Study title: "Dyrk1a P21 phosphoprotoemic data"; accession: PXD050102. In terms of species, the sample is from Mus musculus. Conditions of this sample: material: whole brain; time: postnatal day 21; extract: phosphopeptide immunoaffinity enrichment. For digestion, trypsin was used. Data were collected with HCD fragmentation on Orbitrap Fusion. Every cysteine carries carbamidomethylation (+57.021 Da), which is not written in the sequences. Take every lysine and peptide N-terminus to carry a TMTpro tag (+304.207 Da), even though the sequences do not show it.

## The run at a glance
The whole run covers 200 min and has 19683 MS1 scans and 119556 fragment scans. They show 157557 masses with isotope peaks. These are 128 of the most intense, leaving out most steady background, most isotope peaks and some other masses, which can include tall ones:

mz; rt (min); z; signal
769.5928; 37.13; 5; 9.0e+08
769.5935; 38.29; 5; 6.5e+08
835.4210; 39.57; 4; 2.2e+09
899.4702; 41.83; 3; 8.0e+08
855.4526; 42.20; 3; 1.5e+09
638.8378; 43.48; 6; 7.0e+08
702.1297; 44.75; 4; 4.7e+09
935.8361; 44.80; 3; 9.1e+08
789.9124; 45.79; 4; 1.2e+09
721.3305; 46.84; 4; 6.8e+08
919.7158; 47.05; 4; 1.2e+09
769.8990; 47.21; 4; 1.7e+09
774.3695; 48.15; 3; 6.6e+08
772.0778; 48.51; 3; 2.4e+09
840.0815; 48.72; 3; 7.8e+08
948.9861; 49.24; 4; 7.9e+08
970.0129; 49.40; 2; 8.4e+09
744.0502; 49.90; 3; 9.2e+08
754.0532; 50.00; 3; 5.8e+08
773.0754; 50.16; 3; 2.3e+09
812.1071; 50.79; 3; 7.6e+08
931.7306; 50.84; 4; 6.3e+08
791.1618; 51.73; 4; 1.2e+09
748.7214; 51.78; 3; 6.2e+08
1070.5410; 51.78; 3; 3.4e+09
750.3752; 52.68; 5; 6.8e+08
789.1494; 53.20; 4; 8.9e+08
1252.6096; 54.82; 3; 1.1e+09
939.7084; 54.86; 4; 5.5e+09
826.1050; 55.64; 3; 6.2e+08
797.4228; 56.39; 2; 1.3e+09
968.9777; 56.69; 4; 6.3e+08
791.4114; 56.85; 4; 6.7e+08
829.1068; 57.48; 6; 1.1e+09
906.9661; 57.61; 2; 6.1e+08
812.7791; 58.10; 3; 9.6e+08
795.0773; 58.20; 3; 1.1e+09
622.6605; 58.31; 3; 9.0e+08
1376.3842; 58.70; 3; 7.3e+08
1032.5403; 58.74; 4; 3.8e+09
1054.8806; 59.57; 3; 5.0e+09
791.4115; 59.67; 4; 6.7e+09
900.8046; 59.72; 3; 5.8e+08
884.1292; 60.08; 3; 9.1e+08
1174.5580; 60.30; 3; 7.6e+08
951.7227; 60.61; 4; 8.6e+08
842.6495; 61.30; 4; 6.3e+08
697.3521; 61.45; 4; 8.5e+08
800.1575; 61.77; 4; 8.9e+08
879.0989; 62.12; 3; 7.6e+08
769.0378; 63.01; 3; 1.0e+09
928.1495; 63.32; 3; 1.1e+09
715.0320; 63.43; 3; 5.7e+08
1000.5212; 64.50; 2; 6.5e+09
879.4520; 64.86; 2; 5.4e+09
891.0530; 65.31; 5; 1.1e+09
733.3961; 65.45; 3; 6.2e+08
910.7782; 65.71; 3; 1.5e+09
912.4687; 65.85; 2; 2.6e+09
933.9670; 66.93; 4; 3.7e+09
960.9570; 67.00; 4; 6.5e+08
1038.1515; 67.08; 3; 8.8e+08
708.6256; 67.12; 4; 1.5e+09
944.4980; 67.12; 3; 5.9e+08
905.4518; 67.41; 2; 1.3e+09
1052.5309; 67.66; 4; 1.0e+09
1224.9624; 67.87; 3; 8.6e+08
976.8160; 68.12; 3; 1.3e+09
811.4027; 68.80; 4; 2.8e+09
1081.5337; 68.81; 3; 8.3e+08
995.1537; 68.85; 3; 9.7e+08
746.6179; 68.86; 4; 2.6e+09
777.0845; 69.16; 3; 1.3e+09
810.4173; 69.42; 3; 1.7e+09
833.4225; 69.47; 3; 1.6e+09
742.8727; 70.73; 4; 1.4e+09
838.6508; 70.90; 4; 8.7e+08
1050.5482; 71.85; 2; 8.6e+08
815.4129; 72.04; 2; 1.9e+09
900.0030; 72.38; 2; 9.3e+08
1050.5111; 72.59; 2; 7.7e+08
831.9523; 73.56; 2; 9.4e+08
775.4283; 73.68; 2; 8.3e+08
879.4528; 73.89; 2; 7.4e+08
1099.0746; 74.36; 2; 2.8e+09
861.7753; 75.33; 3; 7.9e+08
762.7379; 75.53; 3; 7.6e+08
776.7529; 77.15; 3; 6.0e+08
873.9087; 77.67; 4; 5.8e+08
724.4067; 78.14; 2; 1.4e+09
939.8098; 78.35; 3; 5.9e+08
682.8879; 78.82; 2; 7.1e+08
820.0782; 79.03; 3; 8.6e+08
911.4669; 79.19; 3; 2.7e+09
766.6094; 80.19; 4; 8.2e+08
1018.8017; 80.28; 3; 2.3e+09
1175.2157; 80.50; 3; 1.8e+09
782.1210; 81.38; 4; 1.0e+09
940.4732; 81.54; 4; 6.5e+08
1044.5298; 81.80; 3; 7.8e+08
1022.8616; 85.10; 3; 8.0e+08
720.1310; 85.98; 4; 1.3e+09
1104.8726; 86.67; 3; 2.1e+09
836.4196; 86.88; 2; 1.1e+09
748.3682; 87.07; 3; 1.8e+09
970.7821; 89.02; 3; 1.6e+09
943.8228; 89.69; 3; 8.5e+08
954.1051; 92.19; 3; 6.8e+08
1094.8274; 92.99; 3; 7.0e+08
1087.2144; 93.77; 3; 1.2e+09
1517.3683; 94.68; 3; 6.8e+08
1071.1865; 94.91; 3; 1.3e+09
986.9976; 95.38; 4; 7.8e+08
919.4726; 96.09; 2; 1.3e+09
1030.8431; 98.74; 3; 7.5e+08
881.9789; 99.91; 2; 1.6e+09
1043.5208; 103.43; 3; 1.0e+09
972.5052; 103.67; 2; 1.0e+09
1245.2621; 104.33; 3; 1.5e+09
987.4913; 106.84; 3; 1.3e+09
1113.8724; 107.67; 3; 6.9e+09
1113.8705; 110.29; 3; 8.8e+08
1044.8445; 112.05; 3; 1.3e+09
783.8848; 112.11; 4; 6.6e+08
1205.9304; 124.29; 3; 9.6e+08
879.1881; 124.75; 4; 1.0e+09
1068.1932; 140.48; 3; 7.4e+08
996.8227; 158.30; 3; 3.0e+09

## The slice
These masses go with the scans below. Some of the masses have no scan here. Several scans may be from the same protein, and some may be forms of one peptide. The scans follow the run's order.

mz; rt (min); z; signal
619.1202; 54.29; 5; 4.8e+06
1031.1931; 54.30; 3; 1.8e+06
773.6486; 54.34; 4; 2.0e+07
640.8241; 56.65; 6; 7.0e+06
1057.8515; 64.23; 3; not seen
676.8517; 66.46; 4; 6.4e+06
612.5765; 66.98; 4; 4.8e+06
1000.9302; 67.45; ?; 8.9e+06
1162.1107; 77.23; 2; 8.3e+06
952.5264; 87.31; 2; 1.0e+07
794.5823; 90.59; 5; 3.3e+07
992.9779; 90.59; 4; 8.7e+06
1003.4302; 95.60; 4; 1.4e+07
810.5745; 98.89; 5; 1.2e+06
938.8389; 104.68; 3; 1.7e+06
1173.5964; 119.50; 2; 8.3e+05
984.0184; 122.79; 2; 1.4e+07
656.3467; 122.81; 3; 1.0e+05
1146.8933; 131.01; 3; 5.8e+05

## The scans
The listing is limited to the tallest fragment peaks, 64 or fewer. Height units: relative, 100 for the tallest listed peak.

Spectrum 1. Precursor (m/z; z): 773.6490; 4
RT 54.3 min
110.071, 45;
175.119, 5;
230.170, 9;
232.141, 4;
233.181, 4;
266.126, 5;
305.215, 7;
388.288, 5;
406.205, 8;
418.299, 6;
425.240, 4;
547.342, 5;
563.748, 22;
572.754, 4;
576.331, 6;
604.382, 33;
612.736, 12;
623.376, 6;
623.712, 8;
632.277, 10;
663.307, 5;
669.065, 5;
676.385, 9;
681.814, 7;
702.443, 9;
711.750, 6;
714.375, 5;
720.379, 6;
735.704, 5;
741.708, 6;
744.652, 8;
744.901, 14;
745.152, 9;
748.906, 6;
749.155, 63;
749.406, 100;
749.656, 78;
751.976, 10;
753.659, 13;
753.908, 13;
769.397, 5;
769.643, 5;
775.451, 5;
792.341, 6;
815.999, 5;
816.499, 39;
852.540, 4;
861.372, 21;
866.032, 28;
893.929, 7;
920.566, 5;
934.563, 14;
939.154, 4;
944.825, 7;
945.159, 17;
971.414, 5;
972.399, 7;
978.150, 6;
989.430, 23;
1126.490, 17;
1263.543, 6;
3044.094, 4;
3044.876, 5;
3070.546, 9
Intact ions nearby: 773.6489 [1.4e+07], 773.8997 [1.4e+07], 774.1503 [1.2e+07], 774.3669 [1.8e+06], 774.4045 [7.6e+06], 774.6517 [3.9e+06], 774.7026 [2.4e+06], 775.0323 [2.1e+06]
Candidate peptides:
* LEEVKPVVEVHHQS[Phospho]EQESSGR (prob. 0.99)
From: Dystonin (Dst, S4R1P5)
Matched peaks: y1 = 175.119, y2 = 232.141, y4 = 406.205, y6 = 663.307, y10 2+ = 612.736, b1 = 418.299, b2 = 547.342, b3 = 676.385, b4 = 775.451, b5 2+ = 604.382, b7 2+ = 702.443, b8 2+ = 751.976, b9 2+ = 816.499, b10 2+ = 866.032, b11 2+ = 934.563, b11 3+ = 623.376, b12 3+ = 669.065, b13 3+ = 711.750, y8-H3PO4 = 861.372, y9-H3PO4 = 989.430, y10-H3PO4 = 1126.490, y10-H3PO4 2+ = 563.748, y11-H3PO4 = 1263.543, y11-H3PO4 2+ = 632.277, y12-H3PO4 2+ = 681.814, y16-H3PO4 2+ = 893.929, p-H3PO4 4+ = 749.155, p-NH3 4+ = 769.397, int. HQ = 266.126, int. PVVE = 425.240, imm. H = 110.071, cleaved tag = 305.215, b11 3+ iso1 = 623.712, p-H3PO4 4+ iso1 = 749.406, p-H3PO4 4+ iso2 = 749.656, p-NH3 4+ iso1 = 769.643

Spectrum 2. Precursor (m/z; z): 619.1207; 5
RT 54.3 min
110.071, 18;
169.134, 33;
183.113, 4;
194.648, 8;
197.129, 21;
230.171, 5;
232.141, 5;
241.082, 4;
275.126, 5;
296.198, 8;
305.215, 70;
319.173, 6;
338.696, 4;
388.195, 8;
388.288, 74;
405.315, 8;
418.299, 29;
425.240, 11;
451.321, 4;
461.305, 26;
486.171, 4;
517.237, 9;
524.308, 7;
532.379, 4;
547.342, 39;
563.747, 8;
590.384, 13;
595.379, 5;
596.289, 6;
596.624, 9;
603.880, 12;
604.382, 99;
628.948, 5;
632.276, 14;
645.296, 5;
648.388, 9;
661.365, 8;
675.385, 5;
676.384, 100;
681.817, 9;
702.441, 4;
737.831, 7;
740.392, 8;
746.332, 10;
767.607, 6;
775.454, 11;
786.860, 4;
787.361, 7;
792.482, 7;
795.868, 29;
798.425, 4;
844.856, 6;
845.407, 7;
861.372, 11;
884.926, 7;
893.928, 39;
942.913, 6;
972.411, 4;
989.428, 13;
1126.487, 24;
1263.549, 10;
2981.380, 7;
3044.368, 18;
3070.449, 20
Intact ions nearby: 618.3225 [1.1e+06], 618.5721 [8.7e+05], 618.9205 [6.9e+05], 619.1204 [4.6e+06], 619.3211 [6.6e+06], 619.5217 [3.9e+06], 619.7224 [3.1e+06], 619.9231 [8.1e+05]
Same neutral mass as scan 1, at another charge and at about the same time. A modification may sit on another residue here, which would move the fragments between the two sites. The peaks in common include that scan's b1, b2, b3, b4, b5 2+, b7 2+ and y2.
Candidate peptides:
* LEEVKPVVEVHHQSEQES[Phospho]SGR (prob. 0.90)
* LEEVKPVVEVHHQSEQESS[Phospho]GR (prob. 0.05)
The fragments leave the site open.
From: Dystonin (Dst, S4R1P5)
Matched peaks, assuming the first: y2 = 232.141, y3 = 319.173, y4 = 486.171, y14 2+ = 844.856, y16 2+ = 942.913, y16 3+ = 628.948, b1 = 418.299, b2 = 547.342, b3 = 676.384, b4 = 775.454, b5 2+ = 604.382, b7 2+ = 702.441, y4-H3PO4 = 388.195, y5-H3PO4 = 517.237, y6-H3PO4 = 645.296, y8-H3PO4 = 861.372, y9-H3PO4 = 989.428, y10-H3PO4 = 1126.487, y10-H3PO4 2+ = 563.747, y11-H3PO4 = 1263.549, y11-H3PO4 2+ = 632.276, y12-H3PO4 2+ = 681.817, y13-H3PO4 2+ = 746.332, y14-H3PO4 2+ = 795.868, y15-H3PO4 2+ = 845.407, y16-H3PO4 2+ = 893.928, b5-H2O 2+ = 595.379, a3 = 648.388, int. PV-CO = 169.134, int. PV = 197.129, int. HH = 275.126, int. PVV = 296.198, int. PVVE = 425.240, int. PVVEV = 524.308, int. VK = 532.379, int. PVVEVH = 661.365, imm. H = 110.071, cleaved tag = 305.215

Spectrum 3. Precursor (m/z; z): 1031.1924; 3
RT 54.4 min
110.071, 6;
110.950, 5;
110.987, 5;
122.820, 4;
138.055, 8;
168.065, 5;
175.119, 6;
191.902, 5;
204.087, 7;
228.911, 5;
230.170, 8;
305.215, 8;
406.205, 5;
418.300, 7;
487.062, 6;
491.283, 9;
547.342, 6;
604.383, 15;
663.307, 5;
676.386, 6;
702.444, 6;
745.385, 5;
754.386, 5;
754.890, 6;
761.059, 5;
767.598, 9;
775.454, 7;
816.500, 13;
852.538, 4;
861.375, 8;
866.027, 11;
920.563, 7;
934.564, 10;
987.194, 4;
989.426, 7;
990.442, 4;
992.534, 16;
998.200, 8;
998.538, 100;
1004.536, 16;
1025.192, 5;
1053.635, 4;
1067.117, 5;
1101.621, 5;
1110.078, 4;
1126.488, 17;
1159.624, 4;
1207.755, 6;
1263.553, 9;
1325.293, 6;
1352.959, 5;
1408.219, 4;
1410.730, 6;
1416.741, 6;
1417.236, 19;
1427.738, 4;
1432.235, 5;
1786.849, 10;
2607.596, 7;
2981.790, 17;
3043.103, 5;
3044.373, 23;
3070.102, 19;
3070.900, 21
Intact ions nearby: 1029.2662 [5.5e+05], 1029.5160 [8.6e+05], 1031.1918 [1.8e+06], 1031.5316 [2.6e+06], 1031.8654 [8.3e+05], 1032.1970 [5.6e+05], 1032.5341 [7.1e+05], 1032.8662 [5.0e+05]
Same neutral mass as scan 1, in a different charge state and at about the same time. The peaks in common include that scan's b5 2+, b7 2+, b9 2+, b10 2+, b11 2+, y1, y4 and y6.
Candidate peptides:
* LEEVKPVVEVHHQS[Phospho]EQESSGR (prob. 0.99)
From: Dystonin (Dst, S4R1P5)
Matched peaks: y1 = 175.119, y4 = 406.205, y6 = 663.307, b1 = 418.300, b2 = 547.342, b3 = 676.386, b4 = 775.454, b5 = 1207.755, b5 2+ = 604.383, b7 2+ = 702.444, b9 2+ = 816.500, b10 2+ = 866.027, b11 2+ = 934.564, b13 2+ = 1067.117, y8-H3PO4 = 861.375, y9-H3PO4 = 989.426, y10-H3PO4 = 1126.488, y11-H3PO4 = 1263.553, y16-H3PO4 = 1786.849, y17-H3PO4 2+ = 1110.078, y18-H3PO4 2+ = 1159.624, p-H3PO4 3+ = 998.538, p-H2O 3+ = 1025.192, imm. H = 110.071, cleaved tag = 305.215

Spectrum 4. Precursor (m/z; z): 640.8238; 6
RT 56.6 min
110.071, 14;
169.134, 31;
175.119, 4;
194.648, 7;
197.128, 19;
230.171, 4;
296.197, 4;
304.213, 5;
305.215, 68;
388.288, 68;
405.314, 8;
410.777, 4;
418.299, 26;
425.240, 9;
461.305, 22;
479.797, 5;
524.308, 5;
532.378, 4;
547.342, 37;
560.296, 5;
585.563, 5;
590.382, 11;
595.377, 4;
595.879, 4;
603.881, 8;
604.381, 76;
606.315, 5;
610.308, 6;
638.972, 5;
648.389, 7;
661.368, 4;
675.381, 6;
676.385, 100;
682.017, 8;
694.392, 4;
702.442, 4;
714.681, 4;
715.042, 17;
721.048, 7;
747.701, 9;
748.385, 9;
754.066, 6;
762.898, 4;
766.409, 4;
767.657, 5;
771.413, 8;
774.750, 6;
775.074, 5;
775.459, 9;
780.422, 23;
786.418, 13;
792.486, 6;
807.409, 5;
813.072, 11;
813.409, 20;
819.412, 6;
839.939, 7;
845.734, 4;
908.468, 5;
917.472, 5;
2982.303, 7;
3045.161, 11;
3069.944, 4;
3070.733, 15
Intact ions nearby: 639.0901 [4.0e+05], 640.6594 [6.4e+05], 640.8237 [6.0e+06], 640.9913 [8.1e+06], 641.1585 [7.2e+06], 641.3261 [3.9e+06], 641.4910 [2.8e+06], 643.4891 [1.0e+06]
Against scan 2, the neutral mass is about 748.33 Da heavier. Shared peaks include scan 2's b1, b2, b3, b4, b5 2+ and b7 2+.
Candidate peptides:
* LEEVKPVVEVHHQS[Phospho]EQES[Phospho]S[Phospho]GRKR (prob. 0.75)
From: Dystonin (Dst, S4R1P5), if the peptide is right
Matched peaks: y1 = 175.119, y2 2+ = 304.213, y4 2+ = 410.777, b1 = 418.299, b2 = 547.342, b3 = 676.385, b4 = 775.459, b5 2+ = 604.381, b7 2+ = 702.442, b5-H2O 2+ = 595.377, a3 = 648.389, int. PVV = 296.197, int. PVVE = 425.240, int. PVVEV = 524.308, int. PVVEVH = 661.368, imm. H = 110.071, cleaved tag = 305.215, b5-H2O 2+ iso1 = 595.879

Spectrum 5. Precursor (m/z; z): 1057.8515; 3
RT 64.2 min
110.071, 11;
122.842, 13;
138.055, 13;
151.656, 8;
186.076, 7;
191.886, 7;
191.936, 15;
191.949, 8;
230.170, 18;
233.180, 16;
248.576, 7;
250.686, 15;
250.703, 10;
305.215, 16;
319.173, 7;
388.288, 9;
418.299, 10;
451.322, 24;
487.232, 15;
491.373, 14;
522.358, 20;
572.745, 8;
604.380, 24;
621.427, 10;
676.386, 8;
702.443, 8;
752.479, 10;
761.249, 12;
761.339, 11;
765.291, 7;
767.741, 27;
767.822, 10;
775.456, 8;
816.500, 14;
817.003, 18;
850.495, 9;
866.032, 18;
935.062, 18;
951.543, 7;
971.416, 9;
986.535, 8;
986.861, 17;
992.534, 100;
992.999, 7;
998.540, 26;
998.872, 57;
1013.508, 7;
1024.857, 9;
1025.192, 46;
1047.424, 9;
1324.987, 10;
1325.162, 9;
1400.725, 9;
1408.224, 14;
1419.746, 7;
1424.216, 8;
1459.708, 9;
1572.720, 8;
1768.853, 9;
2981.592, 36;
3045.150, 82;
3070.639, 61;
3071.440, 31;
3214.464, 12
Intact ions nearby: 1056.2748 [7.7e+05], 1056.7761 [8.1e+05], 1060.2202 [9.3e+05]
Against scan 2, this peptide measures about 79.97 Da heavier. Shared peaks include scan 2's b1, b3, b4, b5 2+, b7 2+ and y3.
Candidate peptides:
* LEEVKPVVEVHHQS[Phospho]EQES[Phospho]SGR (prob. 0.80)
From: Dystonin (Dst, S4R1P5), if the peptide is right
Matched peaks: y3 = 319.173, b1 = 418.299, b3 = 676.386, b4 = 775.456, b5 2+ = 604.380, b7 2+ = 702.443, b9 2+ = 816.500, b10 2+ = 866.032, p-H3PO4 3+ = 1025.192, imm. H = 110.071, cleaved tag = 305.215, b9 2+ iso1 = 817.003

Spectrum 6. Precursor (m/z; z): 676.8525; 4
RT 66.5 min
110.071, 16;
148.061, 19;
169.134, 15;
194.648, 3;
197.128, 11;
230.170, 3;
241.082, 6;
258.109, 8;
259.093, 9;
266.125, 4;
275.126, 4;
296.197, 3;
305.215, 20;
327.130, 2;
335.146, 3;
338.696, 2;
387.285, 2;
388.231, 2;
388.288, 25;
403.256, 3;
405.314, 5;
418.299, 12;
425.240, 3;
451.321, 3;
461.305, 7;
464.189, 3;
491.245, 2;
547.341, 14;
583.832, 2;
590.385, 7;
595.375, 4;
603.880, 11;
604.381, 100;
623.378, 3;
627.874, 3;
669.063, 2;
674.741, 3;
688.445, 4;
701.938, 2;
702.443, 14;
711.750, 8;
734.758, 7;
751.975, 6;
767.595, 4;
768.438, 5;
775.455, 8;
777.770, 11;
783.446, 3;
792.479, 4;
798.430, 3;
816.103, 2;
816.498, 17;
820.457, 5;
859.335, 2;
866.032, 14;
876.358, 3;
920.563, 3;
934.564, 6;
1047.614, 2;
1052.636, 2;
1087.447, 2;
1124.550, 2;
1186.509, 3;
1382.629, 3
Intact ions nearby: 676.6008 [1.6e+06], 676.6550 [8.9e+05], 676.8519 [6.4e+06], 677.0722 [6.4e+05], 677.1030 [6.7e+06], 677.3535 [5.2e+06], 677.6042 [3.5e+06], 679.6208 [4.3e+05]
Relative to scan 3, the neutral mass is about 387.17 Da lighter. Shared peaks include that scan's b1, b2, b4, b5 2+, b7 2+, b9 2+, b10 2+ and b11 2+.
Candidate peptides:
* LEEVKPVVEVHHQS[Phospho]EQE (prob. 0.99)
From: Dystonin (Dst, S4R1P5)
Matched peaks: y1 = 148.061, b1 = 418.299, b2 = 547.341, b4 = 775.455, b5 2+ = 604.381, b7 2+ = 702.443, b8 2+ = 751.975, b9 2+ = 816.498, b10 2+ = 866.032, b11 2+ = 934.564, b11 3+ = 623.378, b12 3+ = 669.063, b13 3+ = 711.750, y2-H2O = 258.109, y2-NH3 = 259.093, y7-H3PO4 = 876.358, b5-H2O 2+ = 595.375, int. PV-CO = 169.134, int. PV = 197.128, int. HQ = 266.125, int. HH = 275.126, int. PVV = 296.197, int. PVVE = 425.240, imm. H = 110.071, cleaved tag = 305.215

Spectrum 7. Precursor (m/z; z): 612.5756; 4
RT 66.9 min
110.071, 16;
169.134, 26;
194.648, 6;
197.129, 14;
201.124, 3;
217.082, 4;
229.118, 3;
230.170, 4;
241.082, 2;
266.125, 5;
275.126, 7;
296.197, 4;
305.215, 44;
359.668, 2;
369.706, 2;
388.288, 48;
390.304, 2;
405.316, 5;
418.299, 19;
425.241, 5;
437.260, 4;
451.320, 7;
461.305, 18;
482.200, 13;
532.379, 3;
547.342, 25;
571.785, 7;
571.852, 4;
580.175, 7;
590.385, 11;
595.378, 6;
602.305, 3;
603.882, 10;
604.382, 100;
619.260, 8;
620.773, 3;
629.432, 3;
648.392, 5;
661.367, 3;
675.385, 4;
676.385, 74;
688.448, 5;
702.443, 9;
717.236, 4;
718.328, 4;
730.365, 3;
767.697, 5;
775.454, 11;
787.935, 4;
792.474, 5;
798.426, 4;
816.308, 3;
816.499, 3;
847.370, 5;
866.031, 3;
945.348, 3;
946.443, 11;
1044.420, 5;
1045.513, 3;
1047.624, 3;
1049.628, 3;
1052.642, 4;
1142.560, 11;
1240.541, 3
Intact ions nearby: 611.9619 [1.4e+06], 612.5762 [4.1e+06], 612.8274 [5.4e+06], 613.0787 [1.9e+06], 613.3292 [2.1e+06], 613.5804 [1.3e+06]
Relative to scan 6, the neutral mass is about 257.11 Da lighter. Shared peaks include scan 6's b1, b2, b4, b5 2+, b7 2+, b9 2+ and b10 2+.
Candidate peptides:
* LEEVKPVVEVHHQS[Phospho]E (prob. 0.99)
From: Dystonin (Dst, S4R1P5)
Matched peaks: y4 = 580.175, y5 = 717.236, y6 = 816.308, y7 = 945.348, y8 = 1044.420, y10 = 1240.541, y10 2+ = 620.773, b1 = 418.299, b2 = 547.342, b3 = 676.385, b4 = 775.454, b5 2+ = 604.382, b7 2+ = 702.443, b9 2+ = 816.499, b10 2+ = 866.031, y2-H3PO4 = 217.082, y4-H3PO4 = 482.200, y5-H3PO4 = 619.260, y6-H3PO4 = 718.328, y6-H3PO4 2+ = 359.668, y7-H3PO4 = 847.370, y8-H3PO4 = 946.443, y9-H3PO4 = 1045.513, y10-H3PO4 = 1142.560, y10-H3PO4 2+ = 571.785, y11-H3PO4 2+ = 787.935, b5-H2O 2+ = 595.378, a1 = 390.304, a3 = 648.392, int. PV-CO = 169.134, int. PV = 197.129, int. EV-CO = 201.124, int. EV = 229.118, int. HQ = 266.125, int. HH = 275.126, int. PVV = 296.197, int. PVVE = 425.241, int. VK = 532.379, int. VKP = 629.432, int. PVVEVH = 661.367, imm. H = 110.071, cleaved tag = 305.215

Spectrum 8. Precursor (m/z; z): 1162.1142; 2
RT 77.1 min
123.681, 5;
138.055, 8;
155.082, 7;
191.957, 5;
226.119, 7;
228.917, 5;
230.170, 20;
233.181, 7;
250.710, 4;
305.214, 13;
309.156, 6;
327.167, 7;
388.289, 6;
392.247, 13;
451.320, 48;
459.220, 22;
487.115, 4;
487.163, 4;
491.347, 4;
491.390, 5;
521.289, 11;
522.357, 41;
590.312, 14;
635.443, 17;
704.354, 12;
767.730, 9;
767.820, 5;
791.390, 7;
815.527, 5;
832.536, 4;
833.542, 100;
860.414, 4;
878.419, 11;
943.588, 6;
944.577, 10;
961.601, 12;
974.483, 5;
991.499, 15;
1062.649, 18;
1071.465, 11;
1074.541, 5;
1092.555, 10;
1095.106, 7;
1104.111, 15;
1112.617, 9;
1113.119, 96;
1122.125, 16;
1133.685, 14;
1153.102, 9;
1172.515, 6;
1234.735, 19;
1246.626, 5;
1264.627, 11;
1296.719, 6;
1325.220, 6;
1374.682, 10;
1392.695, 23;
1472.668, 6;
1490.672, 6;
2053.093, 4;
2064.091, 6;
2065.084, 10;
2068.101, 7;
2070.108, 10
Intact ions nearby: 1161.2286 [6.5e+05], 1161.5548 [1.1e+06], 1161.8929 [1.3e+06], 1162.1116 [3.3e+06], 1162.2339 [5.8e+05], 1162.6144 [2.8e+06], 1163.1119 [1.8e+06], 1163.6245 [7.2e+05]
Candidate peptides:
* SES[Phospho]NSSITATQPTLAK (prob. 0.80)
* SESNS[Phospho]SITATQPTLAK (prob. 0.15)
The fragments leave the site open.
From: Dystonin (Dst, S4R1P5)
Matched peaks, assuming the first: y1 = 451.320, y2 = 522.357, y3 = 635.443, y5 = 833.542, y6 = 961.601, y7 = 1062.649, y8 = 1133.685, y9 = 1234.735, b1 = 392.247, b2 = 521.289, b11 = 1490.672, y5-H2O = 815.527, y6-H2O = 943.588, y6-NH3 = 944.577, b3-H3PO4 = 590.312, b4-H3PO4 = 704.354, b5-H3PO4 = 791.390, b6-H3PO4 = 878.419, b7-H3PO4 = 991.499, b7-H2O = 1071.465, b8-H3PO4 = 1092.555, b8-H2O = 1172.515, b10-H3PO4 = 1264.627, b11-H3PO4 = 1392.695, b11-H2O = 1472.668, p-H3PO4 2+ = 1113.119, p-H2O 2+ = 1153.102, int. QP = 226.119, int. TQP-H2O = 309.156, int. TQP = 327.167, cleaved tag = 305.214

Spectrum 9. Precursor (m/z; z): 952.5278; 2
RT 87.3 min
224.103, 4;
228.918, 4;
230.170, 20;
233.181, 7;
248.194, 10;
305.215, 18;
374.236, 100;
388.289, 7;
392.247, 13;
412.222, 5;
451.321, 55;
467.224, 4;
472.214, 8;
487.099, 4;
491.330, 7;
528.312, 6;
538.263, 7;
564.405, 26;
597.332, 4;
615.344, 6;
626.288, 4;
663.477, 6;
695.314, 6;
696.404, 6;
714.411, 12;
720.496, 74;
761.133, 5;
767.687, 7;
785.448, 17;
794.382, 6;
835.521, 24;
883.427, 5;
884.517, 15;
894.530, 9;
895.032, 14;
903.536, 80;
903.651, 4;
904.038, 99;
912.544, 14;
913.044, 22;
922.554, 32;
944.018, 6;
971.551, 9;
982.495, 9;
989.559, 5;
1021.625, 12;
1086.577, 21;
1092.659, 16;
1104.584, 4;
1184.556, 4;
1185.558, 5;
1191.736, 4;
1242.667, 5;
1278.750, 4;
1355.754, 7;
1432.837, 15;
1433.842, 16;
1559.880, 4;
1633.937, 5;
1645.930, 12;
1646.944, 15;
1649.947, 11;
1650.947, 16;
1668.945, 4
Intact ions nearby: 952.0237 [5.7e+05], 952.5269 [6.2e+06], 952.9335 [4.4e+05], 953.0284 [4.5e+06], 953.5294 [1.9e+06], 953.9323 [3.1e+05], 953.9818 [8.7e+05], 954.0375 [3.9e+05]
Candidate peptides:
* S[Phospho]PGSVAVSNGVIK via the M+1 peak (prob. 0.90)
From: SEC23-interacting protein (Sec23ip, G3X928)
Matched peaks: y1 = 451.321, y2 = 564.405, y3 = 663.477, y4 = 720.496, b1 = 472.214, b3 = 626.288, b6 = 883.427, b7 = 982.495, b3-H3PO4 = 528.312, b4-H3PO4 = 615.344, b4-H2O = 695.314, b5-H3PO4 = 714.411, b5-H2O = 794.382, b6-H3PO4 = 785.448, b7-H3PO4 = 884.517, b8-H3PO4 = 971.551, int. PGSVA = 412.222, cleaved tag = 305.215

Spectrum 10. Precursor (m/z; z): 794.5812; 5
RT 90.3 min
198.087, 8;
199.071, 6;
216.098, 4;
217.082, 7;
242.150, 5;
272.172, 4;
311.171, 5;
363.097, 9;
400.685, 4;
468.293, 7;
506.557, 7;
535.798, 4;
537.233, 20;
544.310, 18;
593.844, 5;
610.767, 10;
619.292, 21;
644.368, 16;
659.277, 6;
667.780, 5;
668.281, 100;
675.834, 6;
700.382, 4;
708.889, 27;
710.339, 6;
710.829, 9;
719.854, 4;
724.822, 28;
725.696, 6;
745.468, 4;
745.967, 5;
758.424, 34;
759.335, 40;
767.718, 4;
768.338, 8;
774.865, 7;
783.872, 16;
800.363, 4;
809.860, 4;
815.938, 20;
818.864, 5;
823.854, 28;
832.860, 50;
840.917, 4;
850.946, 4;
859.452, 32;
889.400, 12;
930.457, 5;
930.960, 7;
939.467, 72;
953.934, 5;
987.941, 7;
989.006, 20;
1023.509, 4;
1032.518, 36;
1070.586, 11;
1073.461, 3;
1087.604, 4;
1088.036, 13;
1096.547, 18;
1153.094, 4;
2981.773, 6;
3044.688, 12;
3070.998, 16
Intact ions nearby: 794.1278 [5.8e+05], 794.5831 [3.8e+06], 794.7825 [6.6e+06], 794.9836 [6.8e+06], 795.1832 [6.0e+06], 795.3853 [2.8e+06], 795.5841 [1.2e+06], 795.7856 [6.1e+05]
Candidate peptides:
* RGS[Phospho]DASDFDISEIQSVCSDVETVPQTHRPVPR (prob. 0.98)
From: Dystonin (Dst, S4R1P5)
Matched peaks: y2 = 272.172, y4 = 468.293, y9 = 1087.604, y9 2+ = 544.310, y10 2+ = 593.844, y11 2+ = 644.368, y12 2+ = 708.889, y13 2+ = 758.424, y14 2+ = 815.938, y15 2+ = 859.452, y16 2+ = 939.467, y17 2+ = 989.006, y18 2+ = 1032.518, y19 2+ = 1096.547, y20 2+ = 1153.094, b4 = 800.363, b4 2+ = 400.685, b7 = 1073.461, b7 2+ = 537.233, b8 2+ = 610.767, b9 2+ = 668.281, b10 2+ = 724.822, b11 2+ = 768.338, b12 2+ = 832.860, b13 2+ = 889.400, y9-NH3 = 1070.586, y9-NH3 2+ = 535.798, y12-NH3 2+ = 700.382, y15-NH3 2+ = 850.946, y16-H2O 2+ = 930.457, y16-NH3 2+ = 930.960, y18-H2O 2+ = 1023.509, y19-NH3 2+ = 1088.036, b9-H3PO4 2+ = 619.292, b9-H2O 2+ = 659.277, b10-H3PO4 2+ = 675.834, b11-H2O 2+ = 759.335, b12-H3PO4 2+ = 783.872, b12-H2O 2+ = 823.854, b15-H2O 2+ = 987.941, int. QS-H2O = 198.087, int. SE-H2O = 199.071, int. QS = 216.098, int. SE = 217.082, int. IQ = 242.150, int. CSD = 363.097

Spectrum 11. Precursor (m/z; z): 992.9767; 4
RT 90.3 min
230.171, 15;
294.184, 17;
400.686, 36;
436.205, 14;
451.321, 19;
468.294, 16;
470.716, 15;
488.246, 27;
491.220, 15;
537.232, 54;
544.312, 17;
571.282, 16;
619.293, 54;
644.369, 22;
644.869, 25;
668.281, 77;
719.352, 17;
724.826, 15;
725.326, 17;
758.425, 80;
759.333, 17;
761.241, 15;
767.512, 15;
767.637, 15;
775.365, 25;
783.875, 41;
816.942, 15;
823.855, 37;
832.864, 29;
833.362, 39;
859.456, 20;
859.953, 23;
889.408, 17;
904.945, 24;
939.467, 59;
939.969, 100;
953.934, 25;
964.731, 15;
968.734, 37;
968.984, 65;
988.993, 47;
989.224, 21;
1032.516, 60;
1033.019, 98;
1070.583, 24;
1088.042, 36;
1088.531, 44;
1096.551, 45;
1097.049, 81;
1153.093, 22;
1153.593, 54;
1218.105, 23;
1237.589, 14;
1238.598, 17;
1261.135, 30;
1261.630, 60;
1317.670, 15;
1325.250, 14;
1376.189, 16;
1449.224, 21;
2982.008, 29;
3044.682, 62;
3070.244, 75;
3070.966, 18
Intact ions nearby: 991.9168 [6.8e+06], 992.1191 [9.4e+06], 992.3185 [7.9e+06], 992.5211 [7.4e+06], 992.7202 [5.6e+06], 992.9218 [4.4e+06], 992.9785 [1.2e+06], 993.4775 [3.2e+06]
The same neutral mass as scan 10, at another charge and at about the same time. Recurring here: that scan's y11 2+, y13 2+, y15 2+, y16 2+, y17 2+, y18 2+, y19 2+ and y20 2+.
Candidate peptides:
* RGS[Phospho]DASDFDISEIQSVCSDVETVPQTHRPVPR (prob. 0.99)
From: Dystonin (Dst, S4R1P5)
Matched peaks: y4 = 468.294, y9 2+ = 544.312, y11 2+ = 644.369, y13 2+ = 758.425, y15 2+ = 859.456, y16 2+ = 939.467, y17 2+ = 988.993, y18 2+ = 1032.516, y19 2+ = 1096.551, y20 2+ = 1153.093, y22 2+ = 1261.135, y23 2+ = 1317.670, b4 2+ = 400.686, b5 2+ = 436.205, b7 2+ = 537.232, b9 2+ = 668.281, b10 2+ = 724.826, b12 2+ = 832.864, b13 2+ = 889.408, y9-NH3 = 1070.583, y19-NH3 2+ = 1088.042, b3-H3PO4 2+ = 294.184, b6-H2O 2+ = 470.716, b7-H3PO4 2+ = 488.246, b9-H3PO4 = 1237.589, b9-H3PO4 2+ = 619.293, b11-H3PO4 2+ = 719.352, b11-H2O 2+ = 759.333, b12-H3PO4 2+ = 783.875, b12-H2O 2+ = 823.855, y11 2+ iso1 = 644.869, b10 2+ iso1 = 725.326, b12 2+ iso1 = 833.362, y15 2+ iso1 = 859.953, y16 2+ iso1 = 939.969, y18 2+ iso1 = 1033.019, y19 2+ iso1 = 1097.049, y20 2+ iso1 = 1153.593, b9-H3PO4 iso1 = 1238.598, y22 2+ iso1 = 1261.630

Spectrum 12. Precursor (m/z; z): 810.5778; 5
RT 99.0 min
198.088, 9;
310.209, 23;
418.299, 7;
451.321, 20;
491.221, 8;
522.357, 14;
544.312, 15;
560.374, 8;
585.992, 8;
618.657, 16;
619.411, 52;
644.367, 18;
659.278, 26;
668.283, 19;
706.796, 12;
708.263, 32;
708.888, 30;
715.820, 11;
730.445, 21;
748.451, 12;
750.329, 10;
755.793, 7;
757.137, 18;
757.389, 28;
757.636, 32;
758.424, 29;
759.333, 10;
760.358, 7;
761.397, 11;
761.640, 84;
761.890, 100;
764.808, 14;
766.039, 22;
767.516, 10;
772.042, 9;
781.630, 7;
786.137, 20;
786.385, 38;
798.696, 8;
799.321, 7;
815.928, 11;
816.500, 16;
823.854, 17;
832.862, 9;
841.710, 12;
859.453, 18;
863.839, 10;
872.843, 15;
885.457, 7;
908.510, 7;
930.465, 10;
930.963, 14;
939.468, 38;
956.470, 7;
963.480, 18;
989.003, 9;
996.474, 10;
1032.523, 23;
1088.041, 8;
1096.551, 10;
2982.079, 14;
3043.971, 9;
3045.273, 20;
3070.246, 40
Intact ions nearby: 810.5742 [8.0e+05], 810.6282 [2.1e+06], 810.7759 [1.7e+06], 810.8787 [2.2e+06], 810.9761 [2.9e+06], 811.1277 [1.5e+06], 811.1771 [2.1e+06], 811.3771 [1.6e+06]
Relative to scan 11, the neutral mass is about 79.97 Da heavier. Shared peaks include scan 11's y9 2+, y11 2+, y13 2+, y15 2+, y16 2+, y17 2+, y18 2+ and y19 2+. Shifted by that mass, divided by the ion's charge: scan 11's b9 2+ to 708.263, b10 2+ to 764.808, b12 2+ to 872.843.
Candidate peptides:
* RGS[Phospho]DAS[Phospho]DFDISEIQSVCSDVETVPQTHRPVPR (prob. 0.90)
From: Dystonin (Dst, S4R1P5)
Matched peaks: y9 2+ = 544.312, y11 2+ = 644.367, y12 2+ = 708.888, y13 2+ = 758.424, y15 2+ = 859.453, y16 2+ = 939.468, y17 2+ = 989.003, y18 2+ = 1032.523, y19 2+ = 1096.551, b9 2+ = 708.263, b10 2+ = 764.808, b12 2+ = 872.843, y16-H2O 2+ = 930.465, y16-NH3 2+ = 930.963, y19-NH3 2+ = 1088.041, b9-H3PO4 2+ = 659.278, b10-H3PO4 2+ = 715.820, b11-H3PO4 2+ = 759.333, b11-H2O 2+ = 799.321, b12-H3PO4 2+ = 823.854, b12-H2O 2+ = 863.839

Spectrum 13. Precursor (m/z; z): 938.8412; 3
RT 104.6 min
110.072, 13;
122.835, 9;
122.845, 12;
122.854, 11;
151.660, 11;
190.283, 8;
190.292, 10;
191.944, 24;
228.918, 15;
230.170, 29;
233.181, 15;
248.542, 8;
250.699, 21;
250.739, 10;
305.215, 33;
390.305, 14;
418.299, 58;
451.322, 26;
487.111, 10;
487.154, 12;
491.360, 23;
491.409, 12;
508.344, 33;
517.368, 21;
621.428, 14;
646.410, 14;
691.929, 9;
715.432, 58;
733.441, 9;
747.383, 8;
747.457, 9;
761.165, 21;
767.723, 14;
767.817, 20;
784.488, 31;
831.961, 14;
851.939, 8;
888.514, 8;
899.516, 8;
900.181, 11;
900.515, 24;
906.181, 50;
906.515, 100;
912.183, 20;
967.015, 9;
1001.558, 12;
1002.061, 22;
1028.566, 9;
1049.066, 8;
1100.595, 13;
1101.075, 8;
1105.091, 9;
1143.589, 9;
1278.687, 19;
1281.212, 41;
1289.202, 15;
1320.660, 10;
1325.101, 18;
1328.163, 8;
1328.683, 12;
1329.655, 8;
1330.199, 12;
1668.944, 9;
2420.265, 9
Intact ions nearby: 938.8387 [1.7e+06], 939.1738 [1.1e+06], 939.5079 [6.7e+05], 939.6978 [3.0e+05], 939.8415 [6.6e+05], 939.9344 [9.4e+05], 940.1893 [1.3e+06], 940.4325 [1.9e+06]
Candidate peptides:
* IVES[Phospho]PELSKDEDYLGK (prob. 0.99)
From: SEC23-interacting protein (Sec23ip, G3X928)
Matched peaks: y1 = 451.322, y2 = 508.344, y3 = 621.428, y4 = 784.488, y5 = 899.516, y6 = 1028.566, y7 = 1143.589, y9 2+ = 831.961, y10 2+ = 888.514, y12 2+ = 1001.558, b1 = 418.299, b2 = 517.368, b3 = 646.410, y14-H3PO4 2+ = 1100.595, b4-H3PO4 = 715.432, b12-H3PO4 2+ = 967.015, b14-H3PO4 2+ = 1105.091, a1 = 390.305, p-H3PO4 3+ = 906.181, cleaved tag = 305.215, p-H3PO4 3+ iso1 = 906.515, y12 2+ iso1 = 1002.061

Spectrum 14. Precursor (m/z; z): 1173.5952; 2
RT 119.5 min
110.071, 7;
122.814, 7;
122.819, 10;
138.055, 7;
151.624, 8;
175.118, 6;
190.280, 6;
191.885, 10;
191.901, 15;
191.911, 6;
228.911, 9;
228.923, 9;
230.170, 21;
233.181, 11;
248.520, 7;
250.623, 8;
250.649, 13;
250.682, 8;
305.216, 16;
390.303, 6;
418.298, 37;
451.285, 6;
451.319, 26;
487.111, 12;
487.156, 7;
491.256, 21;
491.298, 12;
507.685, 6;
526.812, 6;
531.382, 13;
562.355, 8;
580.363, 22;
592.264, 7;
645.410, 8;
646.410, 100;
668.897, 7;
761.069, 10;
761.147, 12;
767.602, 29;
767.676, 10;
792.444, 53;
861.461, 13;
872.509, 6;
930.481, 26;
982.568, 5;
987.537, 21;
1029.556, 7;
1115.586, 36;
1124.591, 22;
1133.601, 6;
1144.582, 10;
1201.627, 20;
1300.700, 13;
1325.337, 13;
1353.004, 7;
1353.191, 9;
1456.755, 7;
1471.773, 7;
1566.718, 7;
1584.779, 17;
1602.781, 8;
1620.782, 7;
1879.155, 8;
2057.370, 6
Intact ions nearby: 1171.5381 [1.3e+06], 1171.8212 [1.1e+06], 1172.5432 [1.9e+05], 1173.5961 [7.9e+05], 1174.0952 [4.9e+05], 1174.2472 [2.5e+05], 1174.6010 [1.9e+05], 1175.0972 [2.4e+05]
Candidate peptides:
* LLDPEDVDVSS[Phospho]PDEK (prob. 0.90)
From: Dystonin (Dst, S4R1P5)
Matched peaks: y1 = 451.319, y2 = 580.363, y4 = 792.444, b1 = 418.298, b2 = 531.382, b3 = 646.410, b5 = 872.509, b6 = 987.537, b8 = 1201.627, b9 = 1300.700, y2-H2O = 562.355, y5-H3PO4 = 861.461, y12-H3PO4 = 1602.781, b11-H3PO4 = 1456.755, a1 = 390.303, p-H3PO4 2+ = 1124.591, cleaved tag = 305.216

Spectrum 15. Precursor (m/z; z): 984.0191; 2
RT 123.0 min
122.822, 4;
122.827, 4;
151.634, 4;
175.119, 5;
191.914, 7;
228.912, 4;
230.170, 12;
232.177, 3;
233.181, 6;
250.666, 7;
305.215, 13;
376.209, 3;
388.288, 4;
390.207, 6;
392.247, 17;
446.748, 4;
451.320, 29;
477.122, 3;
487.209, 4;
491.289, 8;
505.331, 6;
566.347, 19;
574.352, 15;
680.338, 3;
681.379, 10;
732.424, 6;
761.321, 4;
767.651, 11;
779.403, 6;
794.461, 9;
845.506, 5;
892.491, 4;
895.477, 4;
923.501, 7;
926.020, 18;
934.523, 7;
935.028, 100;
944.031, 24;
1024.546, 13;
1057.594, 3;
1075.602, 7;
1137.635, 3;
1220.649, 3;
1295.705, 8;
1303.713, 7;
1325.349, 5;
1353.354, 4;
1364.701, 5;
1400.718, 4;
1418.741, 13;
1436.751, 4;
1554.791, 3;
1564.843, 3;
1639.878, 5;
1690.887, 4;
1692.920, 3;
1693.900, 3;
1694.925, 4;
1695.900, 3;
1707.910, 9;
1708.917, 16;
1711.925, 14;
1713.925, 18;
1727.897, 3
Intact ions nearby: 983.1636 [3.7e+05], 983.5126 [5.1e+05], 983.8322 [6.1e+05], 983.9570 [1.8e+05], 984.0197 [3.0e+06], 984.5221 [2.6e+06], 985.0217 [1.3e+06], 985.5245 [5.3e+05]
Candidate peptides:
* SLS[Phospho]GTLTELDDK (prob. 0.98)
From: Dystonin (Dst, S4R1P5)
Matched peaks: y1 = 451.320, y2 = 566.347, y3 = 681.379, y4 = 794.461, y5 = 923.501, y6 = 1024.546, y7 = 1137.635, y9 = 1295.705, b1 = 392.247, b2 = 505.331, b3-H3PO4 = 574.352, b5-H3PO4 = 732.424, b6-H3PO4 = 845.506, b8-H3PO4 = 1075.602, b10-H3PO4 = 1303.713, b11-H3PO4 = 1418.741, p-H3PO4 2+ = 935.028, cleaved tag = 305.215

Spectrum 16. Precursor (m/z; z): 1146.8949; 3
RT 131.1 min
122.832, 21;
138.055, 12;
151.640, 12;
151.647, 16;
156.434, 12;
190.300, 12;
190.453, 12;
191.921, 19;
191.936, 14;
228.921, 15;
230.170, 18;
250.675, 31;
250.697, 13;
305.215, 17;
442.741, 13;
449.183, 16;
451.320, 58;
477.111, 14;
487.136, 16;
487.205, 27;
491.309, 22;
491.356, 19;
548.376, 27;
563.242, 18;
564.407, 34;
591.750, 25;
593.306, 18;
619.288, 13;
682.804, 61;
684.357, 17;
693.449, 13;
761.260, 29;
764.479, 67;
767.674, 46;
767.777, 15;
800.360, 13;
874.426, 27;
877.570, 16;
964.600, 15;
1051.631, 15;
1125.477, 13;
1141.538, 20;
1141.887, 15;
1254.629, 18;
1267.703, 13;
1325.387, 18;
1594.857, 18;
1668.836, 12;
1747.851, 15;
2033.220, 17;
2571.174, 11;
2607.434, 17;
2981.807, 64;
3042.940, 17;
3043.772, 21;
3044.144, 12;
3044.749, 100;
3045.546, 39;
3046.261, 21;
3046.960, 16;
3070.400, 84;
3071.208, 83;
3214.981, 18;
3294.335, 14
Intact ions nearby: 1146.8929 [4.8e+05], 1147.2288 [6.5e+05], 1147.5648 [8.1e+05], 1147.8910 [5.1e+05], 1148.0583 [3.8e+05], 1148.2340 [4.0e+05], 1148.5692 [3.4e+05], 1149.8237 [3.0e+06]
Candidate peptides:
* CQHS[Phospho]LDGVTFSLDPTESESSIAELK (prob. 0.99)
From: Dystonin (Dst, S4R1P5)
Matched peaks: y1 = 451.320, y2 = 564.407, y3 = 693.449, y4 = 764.479, y5 = 877.570, y6 = 964.600, y7 = 1051.631, y9 = 1267.703, y12 = 1594.857, b2 = 593.306, b4 2+ = 449.183, b6 = 1125.477, b6 2+ = 563.242, b7 2+ = 591.750, b9-H2O 2+ = 682.804, b11-NH3 2+ = 800.360, cleaved tag = 305.215

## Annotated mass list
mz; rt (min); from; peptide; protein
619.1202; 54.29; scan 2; LEEVKPVVEVHHQSEQES[Phospho]SGR (site uncertain); Dst
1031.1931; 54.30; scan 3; LEEVKPVVEVHHQS[Phospho]EQESSGR; Dst
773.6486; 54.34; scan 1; LEEVKPVVEVHHQS[Phospho]EQESSGR; Dst
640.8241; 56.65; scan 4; LEEVKPVVEVHHQS[Phospho]EQES[Phospho]S[Phospho]GRKR (uncertain); Dst, if the peptide is right
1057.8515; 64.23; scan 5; LEEVKPVVEVHHQS[Phospho]EQES[Phospho]SGR (uncertain); Dst, if the peptide is right
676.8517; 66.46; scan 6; LEEVKPVVEVHHQS[Phospho]EQE; Dst
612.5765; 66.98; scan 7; LEEVKPVVEVHHQS[Phospho]E; Dst
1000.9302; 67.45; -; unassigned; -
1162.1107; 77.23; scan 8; SES[Phospho]NSSITATQPTLAK (site uncertain); Dst
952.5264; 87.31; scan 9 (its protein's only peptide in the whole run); S[Phospho]PGSVAVSNGVIK via the M+1 peak; Sec23ip (rests on one peptide)
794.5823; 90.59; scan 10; RGS[Phospho]DASDFDISEIQSVCSDVETVPQTHRPVPR; Dst
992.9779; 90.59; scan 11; RGS[Phospho]DASDFDISEIQSVCSDVETVPQTHRPVPR; Dst
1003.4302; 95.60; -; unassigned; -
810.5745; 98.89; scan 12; RGS[Phospho]DAS[Phospho]DFDISEIQSVCSDVETVPQTHRPVPR; Dst
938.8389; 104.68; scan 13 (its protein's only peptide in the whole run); IVES[Phospho]PELSKDEDYLGK; Sec23ip (rests on one peptide)
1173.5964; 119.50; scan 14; LLDPEDVDVSS[Phospho]PDEK; Dst
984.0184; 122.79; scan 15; SLS[Phospho]GTLTELDDK; Dst
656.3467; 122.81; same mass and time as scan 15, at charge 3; SLS[Phospho]GTLTELDDK; Dst
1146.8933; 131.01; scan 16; CQHS[Phospho]LDGVTFSLDPTESESSIAELK; Dst

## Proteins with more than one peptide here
- Scans 1, 2, 3, 6, 7, 8, 10, 11, 12, 14, 15 and 16: 8 peptides of Dystonin (Dst, S4R1P5). These scans cover residues 93-113, 405-419, 4856-4867, 5083-5107, 7471-7486 and 7655-7686 of its 7717 residues. Scans 4 and 5 may belong here too.
- Scans 9 and 13: 2 peptides of SEC23-interacting protein (Sec23ip, G3X928). These scans cover residues 600-612 and 921-936 of its 998 residues.